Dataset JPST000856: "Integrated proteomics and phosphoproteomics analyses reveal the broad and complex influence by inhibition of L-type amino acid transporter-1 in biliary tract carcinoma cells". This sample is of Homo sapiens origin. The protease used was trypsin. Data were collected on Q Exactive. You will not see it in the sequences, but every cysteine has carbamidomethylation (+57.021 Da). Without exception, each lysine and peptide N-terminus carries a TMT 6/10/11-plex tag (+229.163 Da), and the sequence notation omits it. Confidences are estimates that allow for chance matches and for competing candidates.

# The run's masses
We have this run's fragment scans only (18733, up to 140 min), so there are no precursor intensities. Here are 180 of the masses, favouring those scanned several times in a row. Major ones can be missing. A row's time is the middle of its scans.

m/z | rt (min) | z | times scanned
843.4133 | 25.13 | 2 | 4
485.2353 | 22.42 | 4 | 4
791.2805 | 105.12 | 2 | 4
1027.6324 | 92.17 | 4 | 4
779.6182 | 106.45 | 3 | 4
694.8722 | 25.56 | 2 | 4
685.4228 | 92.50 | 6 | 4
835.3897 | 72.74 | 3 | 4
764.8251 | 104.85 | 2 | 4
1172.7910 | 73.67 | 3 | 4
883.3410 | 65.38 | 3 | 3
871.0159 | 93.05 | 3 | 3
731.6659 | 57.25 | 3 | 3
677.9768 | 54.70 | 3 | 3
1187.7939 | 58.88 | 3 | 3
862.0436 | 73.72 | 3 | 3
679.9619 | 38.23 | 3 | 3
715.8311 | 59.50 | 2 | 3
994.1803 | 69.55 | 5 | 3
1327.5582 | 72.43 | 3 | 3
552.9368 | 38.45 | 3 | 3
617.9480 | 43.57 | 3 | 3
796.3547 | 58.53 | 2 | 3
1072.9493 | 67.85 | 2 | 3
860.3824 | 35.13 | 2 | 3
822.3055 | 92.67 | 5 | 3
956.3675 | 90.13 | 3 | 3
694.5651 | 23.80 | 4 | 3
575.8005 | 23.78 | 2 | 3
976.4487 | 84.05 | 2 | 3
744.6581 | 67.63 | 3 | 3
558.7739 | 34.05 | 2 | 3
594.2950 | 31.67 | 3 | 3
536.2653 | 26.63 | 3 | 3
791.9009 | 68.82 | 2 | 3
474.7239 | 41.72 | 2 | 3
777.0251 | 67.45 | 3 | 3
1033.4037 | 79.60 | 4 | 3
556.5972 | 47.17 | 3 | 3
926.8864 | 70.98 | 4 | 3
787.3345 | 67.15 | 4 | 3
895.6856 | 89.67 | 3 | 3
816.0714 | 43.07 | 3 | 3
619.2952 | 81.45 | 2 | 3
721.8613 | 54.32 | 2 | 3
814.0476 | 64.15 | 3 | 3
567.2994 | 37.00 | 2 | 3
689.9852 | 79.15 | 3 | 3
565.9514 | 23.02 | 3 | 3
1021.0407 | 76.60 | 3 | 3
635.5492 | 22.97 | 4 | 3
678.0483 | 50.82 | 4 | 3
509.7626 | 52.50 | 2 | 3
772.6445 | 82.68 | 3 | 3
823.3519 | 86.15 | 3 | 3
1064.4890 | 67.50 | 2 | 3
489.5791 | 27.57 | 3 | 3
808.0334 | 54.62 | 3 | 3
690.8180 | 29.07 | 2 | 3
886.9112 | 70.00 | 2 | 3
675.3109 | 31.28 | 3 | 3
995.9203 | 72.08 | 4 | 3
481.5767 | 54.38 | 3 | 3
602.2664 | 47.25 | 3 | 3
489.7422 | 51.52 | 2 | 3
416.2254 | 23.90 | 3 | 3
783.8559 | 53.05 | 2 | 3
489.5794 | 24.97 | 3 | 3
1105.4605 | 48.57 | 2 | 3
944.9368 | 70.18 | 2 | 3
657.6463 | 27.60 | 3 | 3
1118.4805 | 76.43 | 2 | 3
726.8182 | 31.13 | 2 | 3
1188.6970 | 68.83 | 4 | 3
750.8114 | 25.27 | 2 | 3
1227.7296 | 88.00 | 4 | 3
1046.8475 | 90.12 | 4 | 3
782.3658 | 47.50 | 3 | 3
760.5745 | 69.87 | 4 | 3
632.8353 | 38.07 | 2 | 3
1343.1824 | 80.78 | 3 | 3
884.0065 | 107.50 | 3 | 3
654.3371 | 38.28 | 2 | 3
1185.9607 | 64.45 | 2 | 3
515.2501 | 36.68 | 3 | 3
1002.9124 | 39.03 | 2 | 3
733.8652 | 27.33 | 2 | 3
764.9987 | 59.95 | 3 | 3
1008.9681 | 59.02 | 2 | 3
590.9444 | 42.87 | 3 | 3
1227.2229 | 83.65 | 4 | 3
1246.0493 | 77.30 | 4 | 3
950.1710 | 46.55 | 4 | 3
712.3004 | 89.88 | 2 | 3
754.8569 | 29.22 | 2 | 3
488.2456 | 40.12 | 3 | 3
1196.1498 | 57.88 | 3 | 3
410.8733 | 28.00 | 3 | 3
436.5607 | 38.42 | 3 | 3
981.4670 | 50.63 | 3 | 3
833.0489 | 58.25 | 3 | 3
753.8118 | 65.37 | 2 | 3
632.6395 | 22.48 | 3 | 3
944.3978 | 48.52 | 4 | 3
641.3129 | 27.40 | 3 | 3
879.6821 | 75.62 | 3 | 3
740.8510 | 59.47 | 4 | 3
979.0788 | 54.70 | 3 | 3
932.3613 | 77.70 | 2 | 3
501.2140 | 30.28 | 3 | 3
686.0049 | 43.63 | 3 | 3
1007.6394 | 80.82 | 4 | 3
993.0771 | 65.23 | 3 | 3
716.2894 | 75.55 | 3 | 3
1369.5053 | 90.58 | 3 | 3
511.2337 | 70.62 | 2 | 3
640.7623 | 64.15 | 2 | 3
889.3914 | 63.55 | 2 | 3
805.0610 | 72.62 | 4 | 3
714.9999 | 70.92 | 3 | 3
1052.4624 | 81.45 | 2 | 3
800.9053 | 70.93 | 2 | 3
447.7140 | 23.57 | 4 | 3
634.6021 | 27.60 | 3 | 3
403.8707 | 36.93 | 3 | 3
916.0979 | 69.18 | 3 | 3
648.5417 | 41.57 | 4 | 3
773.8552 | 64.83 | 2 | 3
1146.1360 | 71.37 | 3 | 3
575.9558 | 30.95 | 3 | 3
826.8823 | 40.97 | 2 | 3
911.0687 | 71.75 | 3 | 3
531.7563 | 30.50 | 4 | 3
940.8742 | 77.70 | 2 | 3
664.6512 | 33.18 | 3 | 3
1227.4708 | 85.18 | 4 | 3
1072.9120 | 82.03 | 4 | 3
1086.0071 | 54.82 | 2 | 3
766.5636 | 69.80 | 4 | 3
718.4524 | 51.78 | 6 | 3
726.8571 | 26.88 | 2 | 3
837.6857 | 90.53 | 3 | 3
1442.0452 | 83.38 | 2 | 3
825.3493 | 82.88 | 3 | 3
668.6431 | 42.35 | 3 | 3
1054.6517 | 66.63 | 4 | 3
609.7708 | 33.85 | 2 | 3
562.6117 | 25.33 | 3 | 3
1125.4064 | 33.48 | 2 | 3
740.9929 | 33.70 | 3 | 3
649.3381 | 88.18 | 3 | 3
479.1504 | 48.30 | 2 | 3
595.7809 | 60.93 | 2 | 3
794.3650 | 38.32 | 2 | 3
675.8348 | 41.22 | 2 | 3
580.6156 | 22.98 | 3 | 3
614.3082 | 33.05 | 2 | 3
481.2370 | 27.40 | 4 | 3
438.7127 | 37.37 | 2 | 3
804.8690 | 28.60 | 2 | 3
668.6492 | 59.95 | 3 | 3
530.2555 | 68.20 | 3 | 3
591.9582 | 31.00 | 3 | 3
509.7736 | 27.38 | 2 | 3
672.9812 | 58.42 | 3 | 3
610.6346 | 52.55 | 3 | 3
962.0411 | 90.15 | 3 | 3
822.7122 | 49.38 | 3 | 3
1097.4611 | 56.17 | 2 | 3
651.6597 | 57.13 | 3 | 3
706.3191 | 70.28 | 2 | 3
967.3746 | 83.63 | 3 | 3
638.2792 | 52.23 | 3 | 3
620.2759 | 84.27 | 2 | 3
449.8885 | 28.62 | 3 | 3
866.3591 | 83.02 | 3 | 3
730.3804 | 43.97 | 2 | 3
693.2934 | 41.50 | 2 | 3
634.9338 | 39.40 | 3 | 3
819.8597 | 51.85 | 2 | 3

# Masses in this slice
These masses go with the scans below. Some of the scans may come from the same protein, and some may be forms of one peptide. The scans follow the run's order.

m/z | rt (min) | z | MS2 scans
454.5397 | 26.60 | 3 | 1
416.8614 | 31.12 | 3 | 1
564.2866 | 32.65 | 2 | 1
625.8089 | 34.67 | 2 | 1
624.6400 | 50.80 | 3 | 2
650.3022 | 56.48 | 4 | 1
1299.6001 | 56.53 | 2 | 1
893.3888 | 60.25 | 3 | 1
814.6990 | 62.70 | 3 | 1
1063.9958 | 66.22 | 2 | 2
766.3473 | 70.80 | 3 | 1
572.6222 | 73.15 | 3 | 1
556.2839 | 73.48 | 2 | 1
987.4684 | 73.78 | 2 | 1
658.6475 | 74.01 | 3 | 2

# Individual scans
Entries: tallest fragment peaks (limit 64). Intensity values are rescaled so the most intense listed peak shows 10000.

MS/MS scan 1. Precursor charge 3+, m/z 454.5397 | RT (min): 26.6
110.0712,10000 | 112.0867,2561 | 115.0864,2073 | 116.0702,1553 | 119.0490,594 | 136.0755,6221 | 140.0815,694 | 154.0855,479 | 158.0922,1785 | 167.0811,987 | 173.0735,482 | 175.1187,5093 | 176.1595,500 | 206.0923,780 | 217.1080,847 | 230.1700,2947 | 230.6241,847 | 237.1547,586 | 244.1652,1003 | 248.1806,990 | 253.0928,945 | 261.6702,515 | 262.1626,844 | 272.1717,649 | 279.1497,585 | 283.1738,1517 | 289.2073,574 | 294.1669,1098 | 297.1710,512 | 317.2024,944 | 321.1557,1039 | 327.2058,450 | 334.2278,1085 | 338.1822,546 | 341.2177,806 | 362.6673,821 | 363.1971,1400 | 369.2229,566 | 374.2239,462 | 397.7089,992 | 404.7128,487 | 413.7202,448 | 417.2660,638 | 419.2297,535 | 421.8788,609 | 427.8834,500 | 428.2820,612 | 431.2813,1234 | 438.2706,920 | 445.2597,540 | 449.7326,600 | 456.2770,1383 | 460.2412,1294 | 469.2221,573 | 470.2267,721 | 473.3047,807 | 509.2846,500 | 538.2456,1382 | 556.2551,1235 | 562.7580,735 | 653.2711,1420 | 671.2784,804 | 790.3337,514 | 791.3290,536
Plausible peptides:
1. SRHDS(ph)MYR with an M+1 precursor (0.95)
Peak annotations: 110.07 is immonium H; 112.09 is immonium R-NH3; 136.08 is immonium Y; 158.09 is y1-NH3; 175.12 is y1; 230.17 is cleaved tag; 237.15 is b2++; 253.09 is int. HD; 289.21 is a1; 294.17 is int. RH; 297.17 is b3-NH3++; 317.20 is b1; 321.16 is y2-NH3; 338.18 is y2; 363.20 is b4++; 397.71 is b5-H3PO4++; 456.28 is b2-NH3; 469.22 is y3; 473.30 is b2; 538.25 is y4-H3PO4; 653.27 is y5-H3PO4; 790.33 is y6-H3PO4

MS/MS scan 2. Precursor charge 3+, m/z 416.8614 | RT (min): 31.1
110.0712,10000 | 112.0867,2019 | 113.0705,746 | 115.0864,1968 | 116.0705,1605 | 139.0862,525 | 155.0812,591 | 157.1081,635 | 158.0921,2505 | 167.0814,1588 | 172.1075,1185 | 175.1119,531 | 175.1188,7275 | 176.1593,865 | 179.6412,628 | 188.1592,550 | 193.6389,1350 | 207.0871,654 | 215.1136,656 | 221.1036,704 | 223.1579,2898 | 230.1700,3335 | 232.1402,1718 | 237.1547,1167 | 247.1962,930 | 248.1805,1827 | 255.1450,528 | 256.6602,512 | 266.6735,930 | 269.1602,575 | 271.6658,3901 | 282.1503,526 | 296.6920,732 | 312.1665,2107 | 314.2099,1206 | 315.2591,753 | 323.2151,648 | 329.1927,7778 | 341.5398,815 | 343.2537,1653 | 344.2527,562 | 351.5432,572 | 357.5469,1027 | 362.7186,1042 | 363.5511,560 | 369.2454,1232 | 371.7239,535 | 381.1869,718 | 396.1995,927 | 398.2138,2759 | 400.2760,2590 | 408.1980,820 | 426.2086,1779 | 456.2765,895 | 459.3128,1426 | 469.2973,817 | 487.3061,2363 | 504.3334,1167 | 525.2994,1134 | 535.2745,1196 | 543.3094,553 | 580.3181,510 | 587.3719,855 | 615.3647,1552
Plausible peptides:
1. RSS(ph)LS(ph)PGR (0.90)
Peak annotations: 112.09 is immonium R-NH3; 157.11 is y1-H2O; 158.09 is y1-NH3; 175.12 is y1; 193.64 is b1++; 215.11 is y2-NH3; 230.17 is cleaved tag; 232.14 is y2; 237.15 is b2++; 271.67 is b3-H3PO4++; 312.17 is y3-NH3; 329.19 is y3; 398.21 is y4-H3PO4; 456.28 is b2-NH3

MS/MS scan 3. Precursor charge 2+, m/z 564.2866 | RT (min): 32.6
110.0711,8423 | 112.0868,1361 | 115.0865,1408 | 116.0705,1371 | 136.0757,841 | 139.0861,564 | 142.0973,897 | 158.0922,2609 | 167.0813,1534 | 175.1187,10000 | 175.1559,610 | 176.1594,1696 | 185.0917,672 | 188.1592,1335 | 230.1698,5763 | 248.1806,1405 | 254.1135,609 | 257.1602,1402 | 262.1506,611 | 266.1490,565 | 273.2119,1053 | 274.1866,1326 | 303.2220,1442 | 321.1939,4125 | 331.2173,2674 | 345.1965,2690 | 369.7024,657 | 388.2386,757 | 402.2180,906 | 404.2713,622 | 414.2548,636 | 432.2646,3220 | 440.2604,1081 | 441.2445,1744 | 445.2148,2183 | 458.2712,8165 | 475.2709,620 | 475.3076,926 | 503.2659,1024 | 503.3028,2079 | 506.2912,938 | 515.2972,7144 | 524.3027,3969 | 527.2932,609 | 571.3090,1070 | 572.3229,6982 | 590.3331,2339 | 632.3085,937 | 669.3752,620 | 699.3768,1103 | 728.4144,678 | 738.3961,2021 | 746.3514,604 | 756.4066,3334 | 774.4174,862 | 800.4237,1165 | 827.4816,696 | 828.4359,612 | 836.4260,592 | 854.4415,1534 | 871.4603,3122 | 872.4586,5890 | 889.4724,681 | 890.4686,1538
Plausible peptides:
1. TTAS(ph)PSVR (0.98)
Peak annotations: 112.09 is immonium R-NH3; 158.09 is y1-NH3; 167.08 is int. PS-H2O; 175.12 is y1; 185.09 is int. PS; 230.17 is cleaved tag; 257.16 is y2-NH3; 274.19 is y2; 303.22 is a1; 331.22 is b1; 404.27 is a2; 414.25 is b2-H2O; 432.26 is b2; 440.26 is y4-H2O; 441.24 is y4-NH3; 458.27 is y4; 475.31 is a3; 503.30 is b3; 515.30 is precursor-H3PO4++; 527.29 is y5-H3PO4; 572.32 is b4-H3PO4; 669.38 is b5-H3PO4; 699.38 is y7-H3PO4; 756.41 is b6-H3PO4

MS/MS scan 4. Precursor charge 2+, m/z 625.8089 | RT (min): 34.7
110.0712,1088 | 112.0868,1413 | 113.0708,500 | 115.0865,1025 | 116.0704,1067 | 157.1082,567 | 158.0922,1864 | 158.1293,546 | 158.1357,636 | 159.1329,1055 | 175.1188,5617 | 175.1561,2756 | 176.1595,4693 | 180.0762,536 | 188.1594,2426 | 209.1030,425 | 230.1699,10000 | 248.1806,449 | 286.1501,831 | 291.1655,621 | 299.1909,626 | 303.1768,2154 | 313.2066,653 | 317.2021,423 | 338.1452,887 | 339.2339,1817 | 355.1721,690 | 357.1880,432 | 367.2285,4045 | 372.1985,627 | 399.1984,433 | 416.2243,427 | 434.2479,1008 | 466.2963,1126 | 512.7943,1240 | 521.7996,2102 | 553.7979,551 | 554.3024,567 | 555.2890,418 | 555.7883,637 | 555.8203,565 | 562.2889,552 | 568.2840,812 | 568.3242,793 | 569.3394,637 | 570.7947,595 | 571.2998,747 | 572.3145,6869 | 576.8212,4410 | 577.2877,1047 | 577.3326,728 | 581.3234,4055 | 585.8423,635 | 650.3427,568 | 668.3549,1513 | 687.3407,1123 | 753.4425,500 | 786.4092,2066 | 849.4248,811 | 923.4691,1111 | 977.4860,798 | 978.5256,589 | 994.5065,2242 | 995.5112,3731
Plausible peptides:
1. HVDSLS(ph)QR (0.98)
Peak annotations: 110.07 is immonium H; 112.09 is immonium R-NH3; 157.11 is y1-H2O; 158.09 is y1-NH3; 175.12 is y1; 230.17 is cleaved tag; 286.15 is y2-NH3; 303.18 is y2; 339.23 is a1; 367.23 is b1; 372.20 is y3-H3PO4; 466.30 is b2; 572.31 is y5-H3PO4; 576.82 is precursor-H3PO4++; 581.32 is b3; 650.34 is b4-H2O; 668.35 is b4; 687.34 is y6-H3PO4; 786.41 is y7-H3PO4; 978.53 is b7-H3PO4

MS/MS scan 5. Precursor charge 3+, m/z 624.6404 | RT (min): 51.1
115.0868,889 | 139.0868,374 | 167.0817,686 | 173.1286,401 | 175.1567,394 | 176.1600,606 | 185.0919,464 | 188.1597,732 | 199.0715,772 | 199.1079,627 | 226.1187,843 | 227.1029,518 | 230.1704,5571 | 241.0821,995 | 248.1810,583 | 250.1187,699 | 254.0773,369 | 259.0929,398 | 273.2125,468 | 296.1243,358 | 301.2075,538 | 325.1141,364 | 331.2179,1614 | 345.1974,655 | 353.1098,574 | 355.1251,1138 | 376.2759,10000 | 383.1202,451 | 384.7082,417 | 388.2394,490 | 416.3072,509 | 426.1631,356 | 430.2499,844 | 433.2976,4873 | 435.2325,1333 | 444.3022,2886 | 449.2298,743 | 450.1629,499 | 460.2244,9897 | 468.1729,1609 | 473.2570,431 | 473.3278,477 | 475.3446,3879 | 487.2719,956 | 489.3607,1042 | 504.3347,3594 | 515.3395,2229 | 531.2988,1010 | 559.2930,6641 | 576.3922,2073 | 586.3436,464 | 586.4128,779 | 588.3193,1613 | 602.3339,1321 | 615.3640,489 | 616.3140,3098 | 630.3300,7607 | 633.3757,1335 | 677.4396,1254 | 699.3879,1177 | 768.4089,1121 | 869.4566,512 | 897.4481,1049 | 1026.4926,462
Plausible peptides:
1. DDVAPES(ph)GDTTVK (0.99)
Peak annotations: 199.11 is int. PE-CO; 227.10 is int. PE; 230.17 is cleaved tag; 345.20 is b1; 376.28 is y1; 460.22 is b2; 475.34 is y2; 531.30 is a3; 559.29 is b3; 576.39 is y3; 602.33 is a4; 630.33 is b4; 677.44 is y4

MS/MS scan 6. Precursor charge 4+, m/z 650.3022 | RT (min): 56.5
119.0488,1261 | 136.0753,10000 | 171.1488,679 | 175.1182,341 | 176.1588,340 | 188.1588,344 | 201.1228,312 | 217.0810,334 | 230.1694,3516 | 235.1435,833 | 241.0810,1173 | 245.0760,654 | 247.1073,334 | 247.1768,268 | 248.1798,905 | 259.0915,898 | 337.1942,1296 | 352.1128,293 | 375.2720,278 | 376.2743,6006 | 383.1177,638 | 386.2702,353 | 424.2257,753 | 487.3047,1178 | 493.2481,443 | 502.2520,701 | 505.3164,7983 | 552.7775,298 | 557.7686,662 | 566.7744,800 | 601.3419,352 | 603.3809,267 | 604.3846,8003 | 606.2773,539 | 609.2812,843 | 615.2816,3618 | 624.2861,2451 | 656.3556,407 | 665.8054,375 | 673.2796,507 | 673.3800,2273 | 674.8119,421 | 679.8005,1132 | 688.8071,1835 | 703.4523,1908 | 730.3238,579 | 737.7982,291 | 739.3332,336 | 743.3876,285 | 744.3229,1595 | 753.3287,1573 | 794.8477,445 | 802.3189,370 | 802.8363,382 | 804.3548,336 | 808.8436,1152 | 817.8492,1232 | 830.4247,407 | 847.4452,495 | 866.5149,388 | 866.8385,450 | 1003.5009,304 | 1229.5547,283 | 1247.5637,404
Plausible peptides:
1. RTADSSSS(ph)EDEEEYVVEK (0.55)
2. RTADSSS(ph)SEDEEEYVVEK (0.40)
Peak annotations (top candidate): 136.08 is immonium Y; 217.08 is int. ED-CO; 230.17 is cleaved tag; 241.08 is int. EE-H2O; 245.08 is int. ED; 259.09 is int. EE; 337.19 is b4++; 376.27 is y1; 386.27 is b1; 424.23 is b6++; 487.30 is y2-H2O; 502.25 is b8-H3PO4++; 505.32 is y2; 566.77 is b9-H3PO4++; 604.38 is y3; 624.29 is b10-H3PO4++; 656.36 is b4-NH3; 673.28 is b10++; 673.38 is b4; 688.81 is b11-H3PO4++; 703.45 is y4; 737.80 is b11++; 743.39 is b5-NH3; 753.33 is b12-H3PO4++; 802.32 is b12++; 817.85 is b13-H3PO4++; 830.42 is b6-NH3; 847.45 is b6; 866.51 is y5; 866.84 is b13++; 1003.50 is b8-H3PO4; 1247.56 is b10-H3PO4

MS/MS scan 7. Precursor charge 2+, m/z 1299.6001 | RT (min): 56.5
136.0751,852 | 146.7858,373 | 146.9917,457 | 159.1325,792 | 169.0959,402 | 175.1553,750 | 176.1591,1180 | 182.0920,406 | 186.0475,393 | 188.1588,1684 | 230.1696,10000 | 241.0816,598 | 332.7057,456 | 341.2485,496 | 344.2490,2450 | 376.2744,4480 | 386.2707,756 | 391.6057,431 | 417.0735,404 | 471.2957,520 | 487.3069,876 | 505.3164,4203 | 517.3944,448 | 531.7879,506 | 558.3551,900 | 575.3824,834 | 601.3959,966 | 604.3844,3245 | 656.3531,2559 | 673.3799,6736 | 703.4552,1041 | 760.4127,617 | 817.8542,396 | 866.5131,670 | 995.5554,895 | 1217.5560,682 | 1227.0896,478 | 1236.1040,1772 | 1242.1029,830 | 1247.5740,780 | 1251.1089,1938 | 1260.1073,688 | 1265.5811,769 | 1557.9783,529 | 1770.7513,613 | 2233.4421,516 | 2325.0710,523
Plausible peptides:
1. RTADSS(ph)SSEDEEEYVVEK (0.40)
2. RTADSSS(ph)SEDEEEYVVEK (0.30)
3. RTADSSSS(ph)EDEEEYVVEK (0.30)
Peak annotations (top candidate): 136.08 is immonium Y; 230.17 is cleaved tag; 376.27 is y1; 386.27 is b1; 487.31 is y2-H2O; 505.32 is y2; 558.36 is b3; 604.38 is y3; 656.35 is b4-NH3; 673.38 is b4; 703.46 is y4; 760.41 is b5; 817.85 is b13-H3PO4++; 866.51 is y5; 995.56 is y6; 1247.57 is b10-H3PO4

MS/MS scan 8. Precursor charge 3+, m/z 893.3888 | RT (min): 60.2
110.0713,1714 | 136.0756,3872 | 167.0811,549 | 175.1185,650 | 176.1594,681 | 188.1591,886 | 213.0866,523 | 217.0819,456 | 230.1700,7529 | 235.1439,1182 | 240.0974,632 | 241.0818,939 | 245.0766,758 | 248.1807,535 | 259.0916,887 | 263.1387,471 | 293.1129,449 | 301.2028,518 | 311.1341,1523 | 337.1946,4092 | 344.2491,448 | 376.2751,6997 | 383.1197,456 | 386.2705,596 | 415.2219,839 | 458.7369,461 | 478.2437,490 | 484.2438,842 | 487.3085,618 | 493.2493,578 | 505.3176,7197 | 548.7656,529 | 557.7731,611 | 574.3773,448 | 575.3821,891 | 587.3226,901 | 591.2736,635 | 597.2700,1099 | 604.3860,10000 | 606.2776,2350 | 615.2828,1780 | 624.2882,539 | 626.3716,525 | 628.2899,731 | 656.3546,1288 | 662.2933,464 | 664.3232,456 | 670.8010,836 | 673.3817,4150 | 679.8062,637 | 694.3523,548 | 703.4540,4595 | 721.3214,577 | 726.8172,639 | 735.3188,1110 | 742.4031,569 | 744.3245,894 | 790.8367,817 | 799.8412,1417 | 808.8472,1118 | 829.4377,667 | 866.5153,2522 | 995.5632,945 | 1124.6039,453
Plausible peptides:
1. RTADSS(ph)SS(ph)EDEEEYVVEK (0.55)
2. RTADS(ph)SSS(ph)EDEEEYVVEK (0.20)
3. RTADSS(ph)S(ph)SEDEEEYVVEK (0.10)
4. RTADSSS(ph)S(ph)EDEEEYVVEK (0.10)
Peak annotations (top candidate): 136.08 is immonium Y; 217.08 is int. ED-CO; 230.17 is cleaved tag; 235.14 is int. YV-CO; 241.08 is int. EE-H2O; 245.08 is int. ED; 259.09 is int. EE; 263.14 is int. YV; 293.11 is int. EY; 337.19 is b4++; 376.28 is y1; 386.27 is b1; 415.22 is b6-H3PO4++; 458.74 is b7-H3PO4++; 487.31 is y2-H2O; 505.32 is y2; 604.39 is y3; 656.35 is b4-NH3; 673.38 is b4; 703.45 is y4; 742.40 is b5-H2O; 829.44 is b6-H3PO4; 866.52 is y5; 995.56 is y6; 1124.60 is y7

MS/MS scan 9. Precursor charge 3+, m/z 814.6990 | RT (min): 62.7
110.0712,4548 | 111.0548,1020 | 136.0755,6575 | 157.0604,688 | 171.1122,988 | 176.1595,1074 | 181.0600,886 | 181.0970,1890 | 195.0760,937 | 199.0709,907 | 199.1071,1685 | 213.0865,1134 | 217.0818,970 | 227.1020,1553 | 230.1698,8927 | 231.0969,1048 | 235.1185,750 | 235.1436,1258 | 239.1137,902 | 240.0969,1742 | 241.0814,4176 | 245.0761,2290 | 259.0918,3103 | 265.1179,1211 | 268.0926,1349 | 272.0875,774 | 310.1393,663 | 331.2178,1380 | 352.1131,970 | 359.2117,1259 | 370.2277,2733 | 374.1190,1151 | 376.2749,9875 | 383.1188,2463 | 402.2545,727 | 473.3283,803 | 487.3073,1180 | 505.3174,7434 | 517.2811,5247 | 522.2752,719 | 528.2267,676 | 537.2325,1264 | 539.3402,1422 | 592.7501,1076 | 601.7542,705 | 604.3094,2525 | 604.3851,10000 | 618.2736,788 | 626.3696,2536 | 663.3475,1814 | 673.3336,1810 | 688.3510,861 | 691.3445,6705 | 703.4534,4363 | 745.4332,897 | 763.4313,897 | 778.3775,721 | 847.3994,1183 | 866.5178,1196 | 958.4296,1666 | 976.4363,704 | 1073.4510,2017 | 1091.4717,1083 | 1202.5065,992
Plausible peptides:
1. TADSSSS(ph)EDEEEYVVEK (0.95)
Peak annotations: 136.08 is immonium Y; 217.08 is int. ED-CO; 230.17 is cleaved tag; 231.10 is int. EE-CO; 241.08 is int. EE-H2O; 245.08 is int. ED; 259.09 is int. EE; 331.22 is b1; 374.12 is int. EDE; 376.27 is y1; 402.25 is b2; 487.31 is y2-H2O; 505.32 is y2; 517.28 is b3; 604.31 is b4; 604.39 is y3; 663.35 is a5; 673.33 is b5-H2O; 691.34 is b5; 703.45 is y4; 778.38 is b6; 847.40 is b7-H3PO4; 866.52 is y5; 976.44 is b8-H3PO4; 1091.47 is b9-H3PO4

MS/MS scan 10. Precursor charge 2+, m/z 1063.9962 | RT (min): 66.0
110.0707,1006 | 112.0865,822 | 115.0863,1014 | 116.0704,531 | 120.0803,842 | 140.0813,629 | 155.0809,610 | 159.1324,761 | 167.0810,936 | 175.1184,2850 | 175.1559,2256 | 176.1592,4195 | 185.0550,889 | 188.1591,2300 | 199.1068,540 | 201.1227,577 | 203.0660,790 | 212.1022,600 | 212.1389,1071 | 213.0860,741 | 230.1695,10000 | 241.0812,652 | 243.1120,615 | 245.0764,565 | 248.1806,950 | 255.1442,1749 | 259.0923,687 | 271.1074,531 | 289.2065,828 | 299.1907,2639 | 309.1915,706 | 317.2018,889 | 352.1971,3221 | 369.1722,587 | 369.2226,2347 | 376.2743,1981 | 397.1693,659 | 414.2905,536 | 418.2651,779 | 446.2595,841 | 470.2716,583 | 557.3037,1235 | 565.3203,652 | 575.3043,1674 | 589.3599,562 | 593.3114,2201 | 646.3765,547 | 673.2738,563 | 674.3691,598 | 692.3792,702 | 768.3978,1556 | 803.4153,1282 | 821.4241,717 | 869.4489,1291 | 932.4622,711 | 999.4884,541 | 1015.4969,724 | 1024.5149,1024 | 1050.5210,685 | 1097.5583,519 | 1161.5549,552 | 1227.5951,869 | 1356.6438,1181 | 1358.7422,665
Plausible peptides:
1. S(ph)FEVEEVETPNSTPPR (0.99)
Peak annotations: 112.09 is immonium R-NH3; 120.08 is immonium F; 175.12 is y1; 230.17 is cleaved tag; 255.14 is y2-NH3; 352.20 is y3-NH3; 369.17 is a1; 369.22 is y3; 397.17 is b1; 446.26 is b2-H3PO4; 470.27 is y4; 557.30 is y5; 575.30 is b3-H3PO4; 673.27 is b3; 674.37 is b4-H3PO4; 768.40 is y7; 803.42 is b5-H3PO4; 869.45 is y8; 932.46 is b6-H3PO4; 1097.56 is y10

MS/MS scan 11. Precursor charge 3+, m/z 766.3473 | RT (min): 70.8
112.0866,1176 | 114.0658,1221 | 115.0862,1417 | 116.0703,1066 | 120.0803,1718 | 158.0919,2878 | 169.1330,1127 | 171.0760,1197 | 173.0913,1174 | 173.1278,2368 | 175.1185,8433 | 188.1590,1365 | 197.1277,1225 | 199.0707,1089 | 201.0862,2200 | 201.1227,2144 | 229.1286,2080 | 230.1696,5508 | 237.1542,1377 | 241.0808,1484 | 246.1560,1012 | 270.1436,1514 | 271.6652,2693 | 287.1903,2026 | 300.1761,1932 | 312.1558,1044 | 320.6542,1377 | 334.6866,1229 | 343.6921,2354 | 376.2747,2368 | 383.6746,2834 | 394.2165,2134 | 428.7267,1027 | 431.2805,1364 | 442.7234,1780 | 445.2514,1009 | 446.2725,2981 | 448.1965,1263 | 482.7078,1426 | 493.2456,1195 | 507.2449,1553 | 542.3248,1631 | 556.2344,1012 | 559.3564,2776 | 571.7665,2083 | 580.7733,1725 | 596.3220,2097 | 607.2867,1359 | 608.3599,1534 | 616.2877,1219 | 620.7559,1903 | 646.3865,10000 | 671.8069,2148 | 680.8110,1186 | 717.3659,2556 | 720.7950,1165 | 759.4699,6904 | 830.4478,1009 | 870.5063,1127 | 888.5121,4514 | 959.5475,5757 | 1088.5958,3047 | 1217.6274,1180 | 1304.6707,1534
Plausible peptides:
1. SRS(ph)GS(ph)ESEEAELSLSLAR (0.90)
2. S(ph)RSGS(ph)ESEEAELSLSLAR (0.05)
Peak annotations (top candidate): 112.09 is immonium R-NH3; 158.09 is y1-NH3; 173.09 is int. EA-CO; 173.13 is int. LS-CO; 175.12 is y1; 201.09 is int. EA; 201.12 is int. LS; 229.13 is y2-NH3; 230.17 is cleaved tag; 237.15 is b2++; 246.16 is y2; 271.67 is b3-H3PO4++; 300.18 is b4-H3PO4++; 320.65 is b3++; 383.67 is b5-H3PO4++; 446.27 is y4; 448.20 is b6-H3PO4++; 542.32 is b3-H3PO4; 556.23 is b8-H3PO4++; 559.36 is y5; 620.76 is b9-H3PO4++; 646.39 is y6; 717.37 is y13++; 720.80 is b11-H3PO4++; 759.47 is y7; 870.51 is y8-H2O; 888.51 is y8; 959.55 is y9; 1088.60 is y10; 1217.63 is y11; 1304.67 is y12

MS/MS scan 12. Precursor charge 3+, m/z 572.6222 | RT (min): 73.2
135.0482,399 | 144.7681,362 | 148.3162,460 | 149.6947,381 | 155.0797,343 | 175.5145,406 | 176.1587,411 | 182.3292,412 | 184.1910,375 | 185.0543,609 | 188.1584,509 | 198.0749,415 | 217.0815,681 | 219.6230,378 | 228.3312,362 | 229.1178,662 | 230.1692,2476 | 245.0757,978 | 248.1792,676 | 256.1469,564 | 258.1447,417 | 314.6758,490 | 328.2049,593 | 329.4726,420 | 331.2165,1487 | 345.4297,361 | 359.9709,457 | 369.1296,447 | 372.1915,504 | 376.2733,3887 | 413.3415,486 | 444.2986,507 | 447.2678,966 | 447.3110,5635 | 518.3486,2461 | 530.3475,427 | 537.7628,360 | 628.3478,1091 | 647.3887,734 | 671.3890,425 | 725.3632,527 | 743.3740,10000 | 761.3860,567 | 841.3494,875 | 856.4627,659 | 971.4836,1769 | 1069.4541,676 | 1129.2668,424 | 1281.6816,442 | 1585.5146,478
Plausible peptides:
1. TLS(ph)DDLDEAAK (0.99)
Peak annotations: 217.08 is int. DE-CO; 229.12 is int. DL; 230.17 is cleaved tag; 245.08 is int. DE; 331.22 is b1; 376.27 is y1; 444.30 is b2; 447.31 is y2; 518.35 is y3; 628.35 is b4-H3PO4; 647.39 is y4; 743.37 is b5-H3PO4; 841.35 is b5; 856.46 is b6-H3PO4; 971.48 is b7-H3PO4; 1069.45 is b7

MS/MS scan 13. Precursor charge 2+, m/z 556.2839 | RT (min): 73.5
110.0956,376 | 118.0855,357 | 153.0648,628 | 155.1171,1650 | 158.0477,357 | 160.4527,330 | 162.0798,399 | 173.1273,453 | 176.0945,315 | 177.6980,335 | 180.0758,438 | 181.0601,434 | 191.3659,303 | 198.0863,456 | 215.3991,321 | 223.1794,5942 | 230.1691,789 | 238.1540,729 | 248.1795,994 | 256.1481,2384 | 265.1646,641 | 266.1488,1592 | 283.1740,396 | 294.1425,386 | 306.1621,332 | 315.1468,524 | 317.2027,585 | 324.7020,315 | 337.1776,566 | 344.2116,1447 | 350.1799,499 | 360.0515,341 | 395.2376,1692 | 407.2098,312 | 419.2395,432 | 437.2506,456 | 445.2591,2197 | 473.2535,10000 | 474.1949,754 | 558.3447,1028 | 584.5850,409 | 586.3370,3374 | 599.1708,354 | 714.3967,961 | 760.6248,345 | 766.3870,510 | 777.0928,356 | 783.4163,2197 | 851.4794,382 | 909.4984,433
Plausible peptides:
1. NEIQS(ph)LV (0.99)
Peak annotations: 118.09 is y1; 230.17 is cleaved tag; 344.21 is b1; 445.26 is a2; 473.25 is b2; 558.34 is a3; 586.34 is b3; 714.40 is b4; 783.42 is b5-H3PO4

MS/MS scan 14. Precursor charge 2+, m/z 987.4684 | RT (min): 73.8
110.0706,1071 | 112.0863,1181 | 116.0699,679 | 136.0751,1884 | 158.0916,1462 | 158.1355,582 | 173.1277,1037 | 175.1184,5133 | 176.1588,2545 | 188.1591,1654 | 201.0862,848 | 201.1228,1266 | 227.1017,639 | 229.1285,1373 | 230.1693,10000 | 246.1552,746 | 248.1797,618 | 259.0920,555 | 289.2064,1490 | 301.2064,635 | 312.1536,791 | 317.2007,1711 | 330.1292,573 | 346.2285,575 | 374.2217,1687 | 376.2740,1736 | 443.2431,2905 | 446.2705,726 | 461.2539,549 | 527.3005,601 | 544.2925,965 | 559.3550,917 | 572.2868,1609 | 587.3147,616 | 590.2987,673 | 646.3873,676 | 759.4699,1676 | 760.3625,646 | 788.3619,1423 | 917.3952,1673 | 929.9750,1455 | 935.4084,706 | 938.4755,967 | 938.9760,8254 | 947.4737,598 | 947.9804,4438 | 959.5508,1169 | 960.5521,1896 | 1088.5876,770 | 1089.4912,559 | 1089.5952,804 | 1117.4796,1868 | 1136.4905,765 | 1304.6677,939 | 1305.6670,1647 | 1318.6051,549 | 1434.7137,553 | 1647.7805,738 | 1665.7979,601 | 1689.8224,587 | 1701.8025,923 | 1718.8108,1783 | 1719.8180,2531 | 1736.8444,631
Relative to scan 11, this peptide measures about 323.10 Da lighter. The peaks in common include that scan's y1, y2, y4, y5, y6, y7, y9 and y10.
Plausible peptides:
1. SGSES(ph)EEAELSLSLAR (0.80)
2. SGS(ph)ESEEAELSLSLAR (0.20)
Peak annotations (top candidate): 112.09 is immonium R-NH3; 158.09 is y1-NH3; 175.12 is y1; 229.13 is y2-NH3; 230.17 is cleaved tag; 246.16 is y2; 289.21 is a1; 317.20 is b1; 330.13 is int. EEA; 346.23 is a2; 374.22 is b2; 443.24 is b3-H2O; 446.27 is y4; 461.25 is b3; 559.36 is y5; 572.29 is b4-H2O; 590.30 is b4; 646.39 is y6; 759.47 is y7; 788.36 is b6-H3PO4; 917.40 is b7-H3PO4; 938.48 is precursor-H3PO4++; 959.55 is y9; 1088.59 is y10; 1089.60 is y10 isotope; 1117.48 is b9-H3PO4

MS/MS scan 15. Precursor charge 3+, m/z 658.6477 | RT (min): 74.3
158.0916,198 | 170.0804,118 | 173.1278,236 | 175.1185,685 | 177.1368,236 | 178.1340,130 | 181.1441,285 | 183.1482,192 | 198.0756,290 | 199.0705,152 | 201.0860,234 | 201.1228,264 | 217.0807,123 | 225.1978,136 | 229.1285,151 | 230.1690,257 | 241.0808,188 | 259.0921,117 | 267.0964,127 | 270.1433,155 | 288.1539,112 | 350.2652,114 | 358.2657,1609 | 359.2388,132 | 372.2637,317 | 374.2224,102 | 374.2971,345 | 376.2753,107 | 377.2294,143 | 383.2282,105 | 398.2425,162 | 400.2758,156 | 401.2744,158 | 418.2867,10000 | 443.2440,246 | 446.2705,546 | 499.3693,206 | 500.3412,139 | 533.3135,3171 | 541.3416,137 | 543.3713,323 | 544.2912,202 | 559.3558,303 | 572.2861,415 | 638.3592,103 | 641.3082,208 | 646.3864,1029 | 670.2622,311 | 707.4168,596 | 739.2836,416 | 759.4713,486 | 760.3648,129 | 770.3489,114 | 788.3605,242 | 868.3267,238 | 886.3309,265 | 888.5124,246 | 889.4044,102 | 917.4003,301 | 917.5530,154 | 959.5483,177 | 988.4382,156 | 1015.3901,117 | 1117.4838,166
Compared with scan 11, this peptide measures about 323.10 Da lighter. Shared peaks include that scan's y1, y4, y5, y6, y7, y8 and y9.
Plausible peptides:
1. SGS(ph)ESEEAELSLSLAR (0.95)
Peak annotations: 158.09 is y1-NH3; 175.12 is y1; 229.13 is y2-NH3; 230.17 is cleaved tag; 270.14 is int. SLS-H2O; 288.15 is int. SLS; 359.24 is y3; 374.22 is b2; 443.24 is b3-H3PO4; 446.27 is y4; 541.34 is y5-H2O; 559.36 is y5; 572.29 is b4-H3PO4; 646.39 is y6; 670.26 is b4; 739.28 is b5-H2O; 759.47 is y7; 788.36 is b6-H3PO4; 868.33 is b6-H2O; 886.33 is b6; 888.51 is y8; 917.40 is b7-H3PO4; 959.55 is y9; 988.44 is b8-H3PO4; 1117.48 is b9-H3PO4

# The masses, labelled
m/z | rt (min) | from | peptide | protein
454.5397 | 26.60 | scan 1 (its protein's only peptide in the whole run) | SRHDS(ph)MYR with an M+1 precursor | DCUN1D4 (rests on one peptide)
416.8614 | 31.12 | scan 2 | RSS(ph)LS(ph)PGR | DDX23
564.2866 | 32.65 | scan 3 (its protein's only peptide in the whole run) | TTAS(ph)PSVR | RABGAP1 (rests on one peptide)
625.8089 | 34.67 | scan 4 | HVDSLS(ph)QR | SEPTIN9
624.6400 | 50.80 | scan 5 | DDVAPES(ph)GDTTVK | RSL1D1
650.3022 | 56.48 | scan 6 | RTADSSSS(ph)EDEEEYVVEK (site uncertain) | CBX5
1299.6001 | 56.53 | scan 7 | RTADSS(ph)SSEDEEEYVVEK (site uncertain) | CBX5
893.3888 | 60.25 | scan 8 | RTADSS(ph)SS(ph)EDEEEYVVEK (site uncertain) | CBX5
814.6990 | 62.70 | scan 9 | TADSSSS(ph)EDEEEYVVEK | CBX5
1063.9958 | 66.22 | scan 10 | S(ph)FEVEEVETPNSTPPR | SEPTIN9
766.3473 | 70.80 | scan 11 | SRS(ph)GS(ph)ESEEAELSLSLAR (site uncertain) | LYSMD2
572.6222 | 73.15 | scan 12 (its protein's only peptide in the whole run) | TLS(ph)DDLDEAAK | NAT10 (rests on one peptide)
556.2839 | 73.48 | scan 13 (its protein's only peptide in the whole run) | NEIQS(ph)LV | FAS (rests on one peptide)
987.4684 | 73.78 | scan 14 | SGSES(ph)EEAELSLSLAR (site uncertain) | LYSMD2
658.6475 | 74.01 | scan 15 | SGS(ph)ESEEAELSLSLAR | LYSMD2

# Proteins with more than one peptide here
- Scans 4 and 10: 2 peptides of Septin-9 (SEPTIN9, Q9UHD8). These scans cover residues 30-45 and 77-84 of its 586 residues.
- Scans 6, 7, 8 and 9: 2 peptides of Chromobox protein homolog 5 (CBX5, P45973). These scans cover residues 7-24 of its 191 residues.
- Scans 11, 14 and 15: 2 peptides of LysM and putative peptidoglycan-binding domain-containing protein 2 (LYSMD2, Q8IV50). These scans cover residues 29-46 of its 215 residues.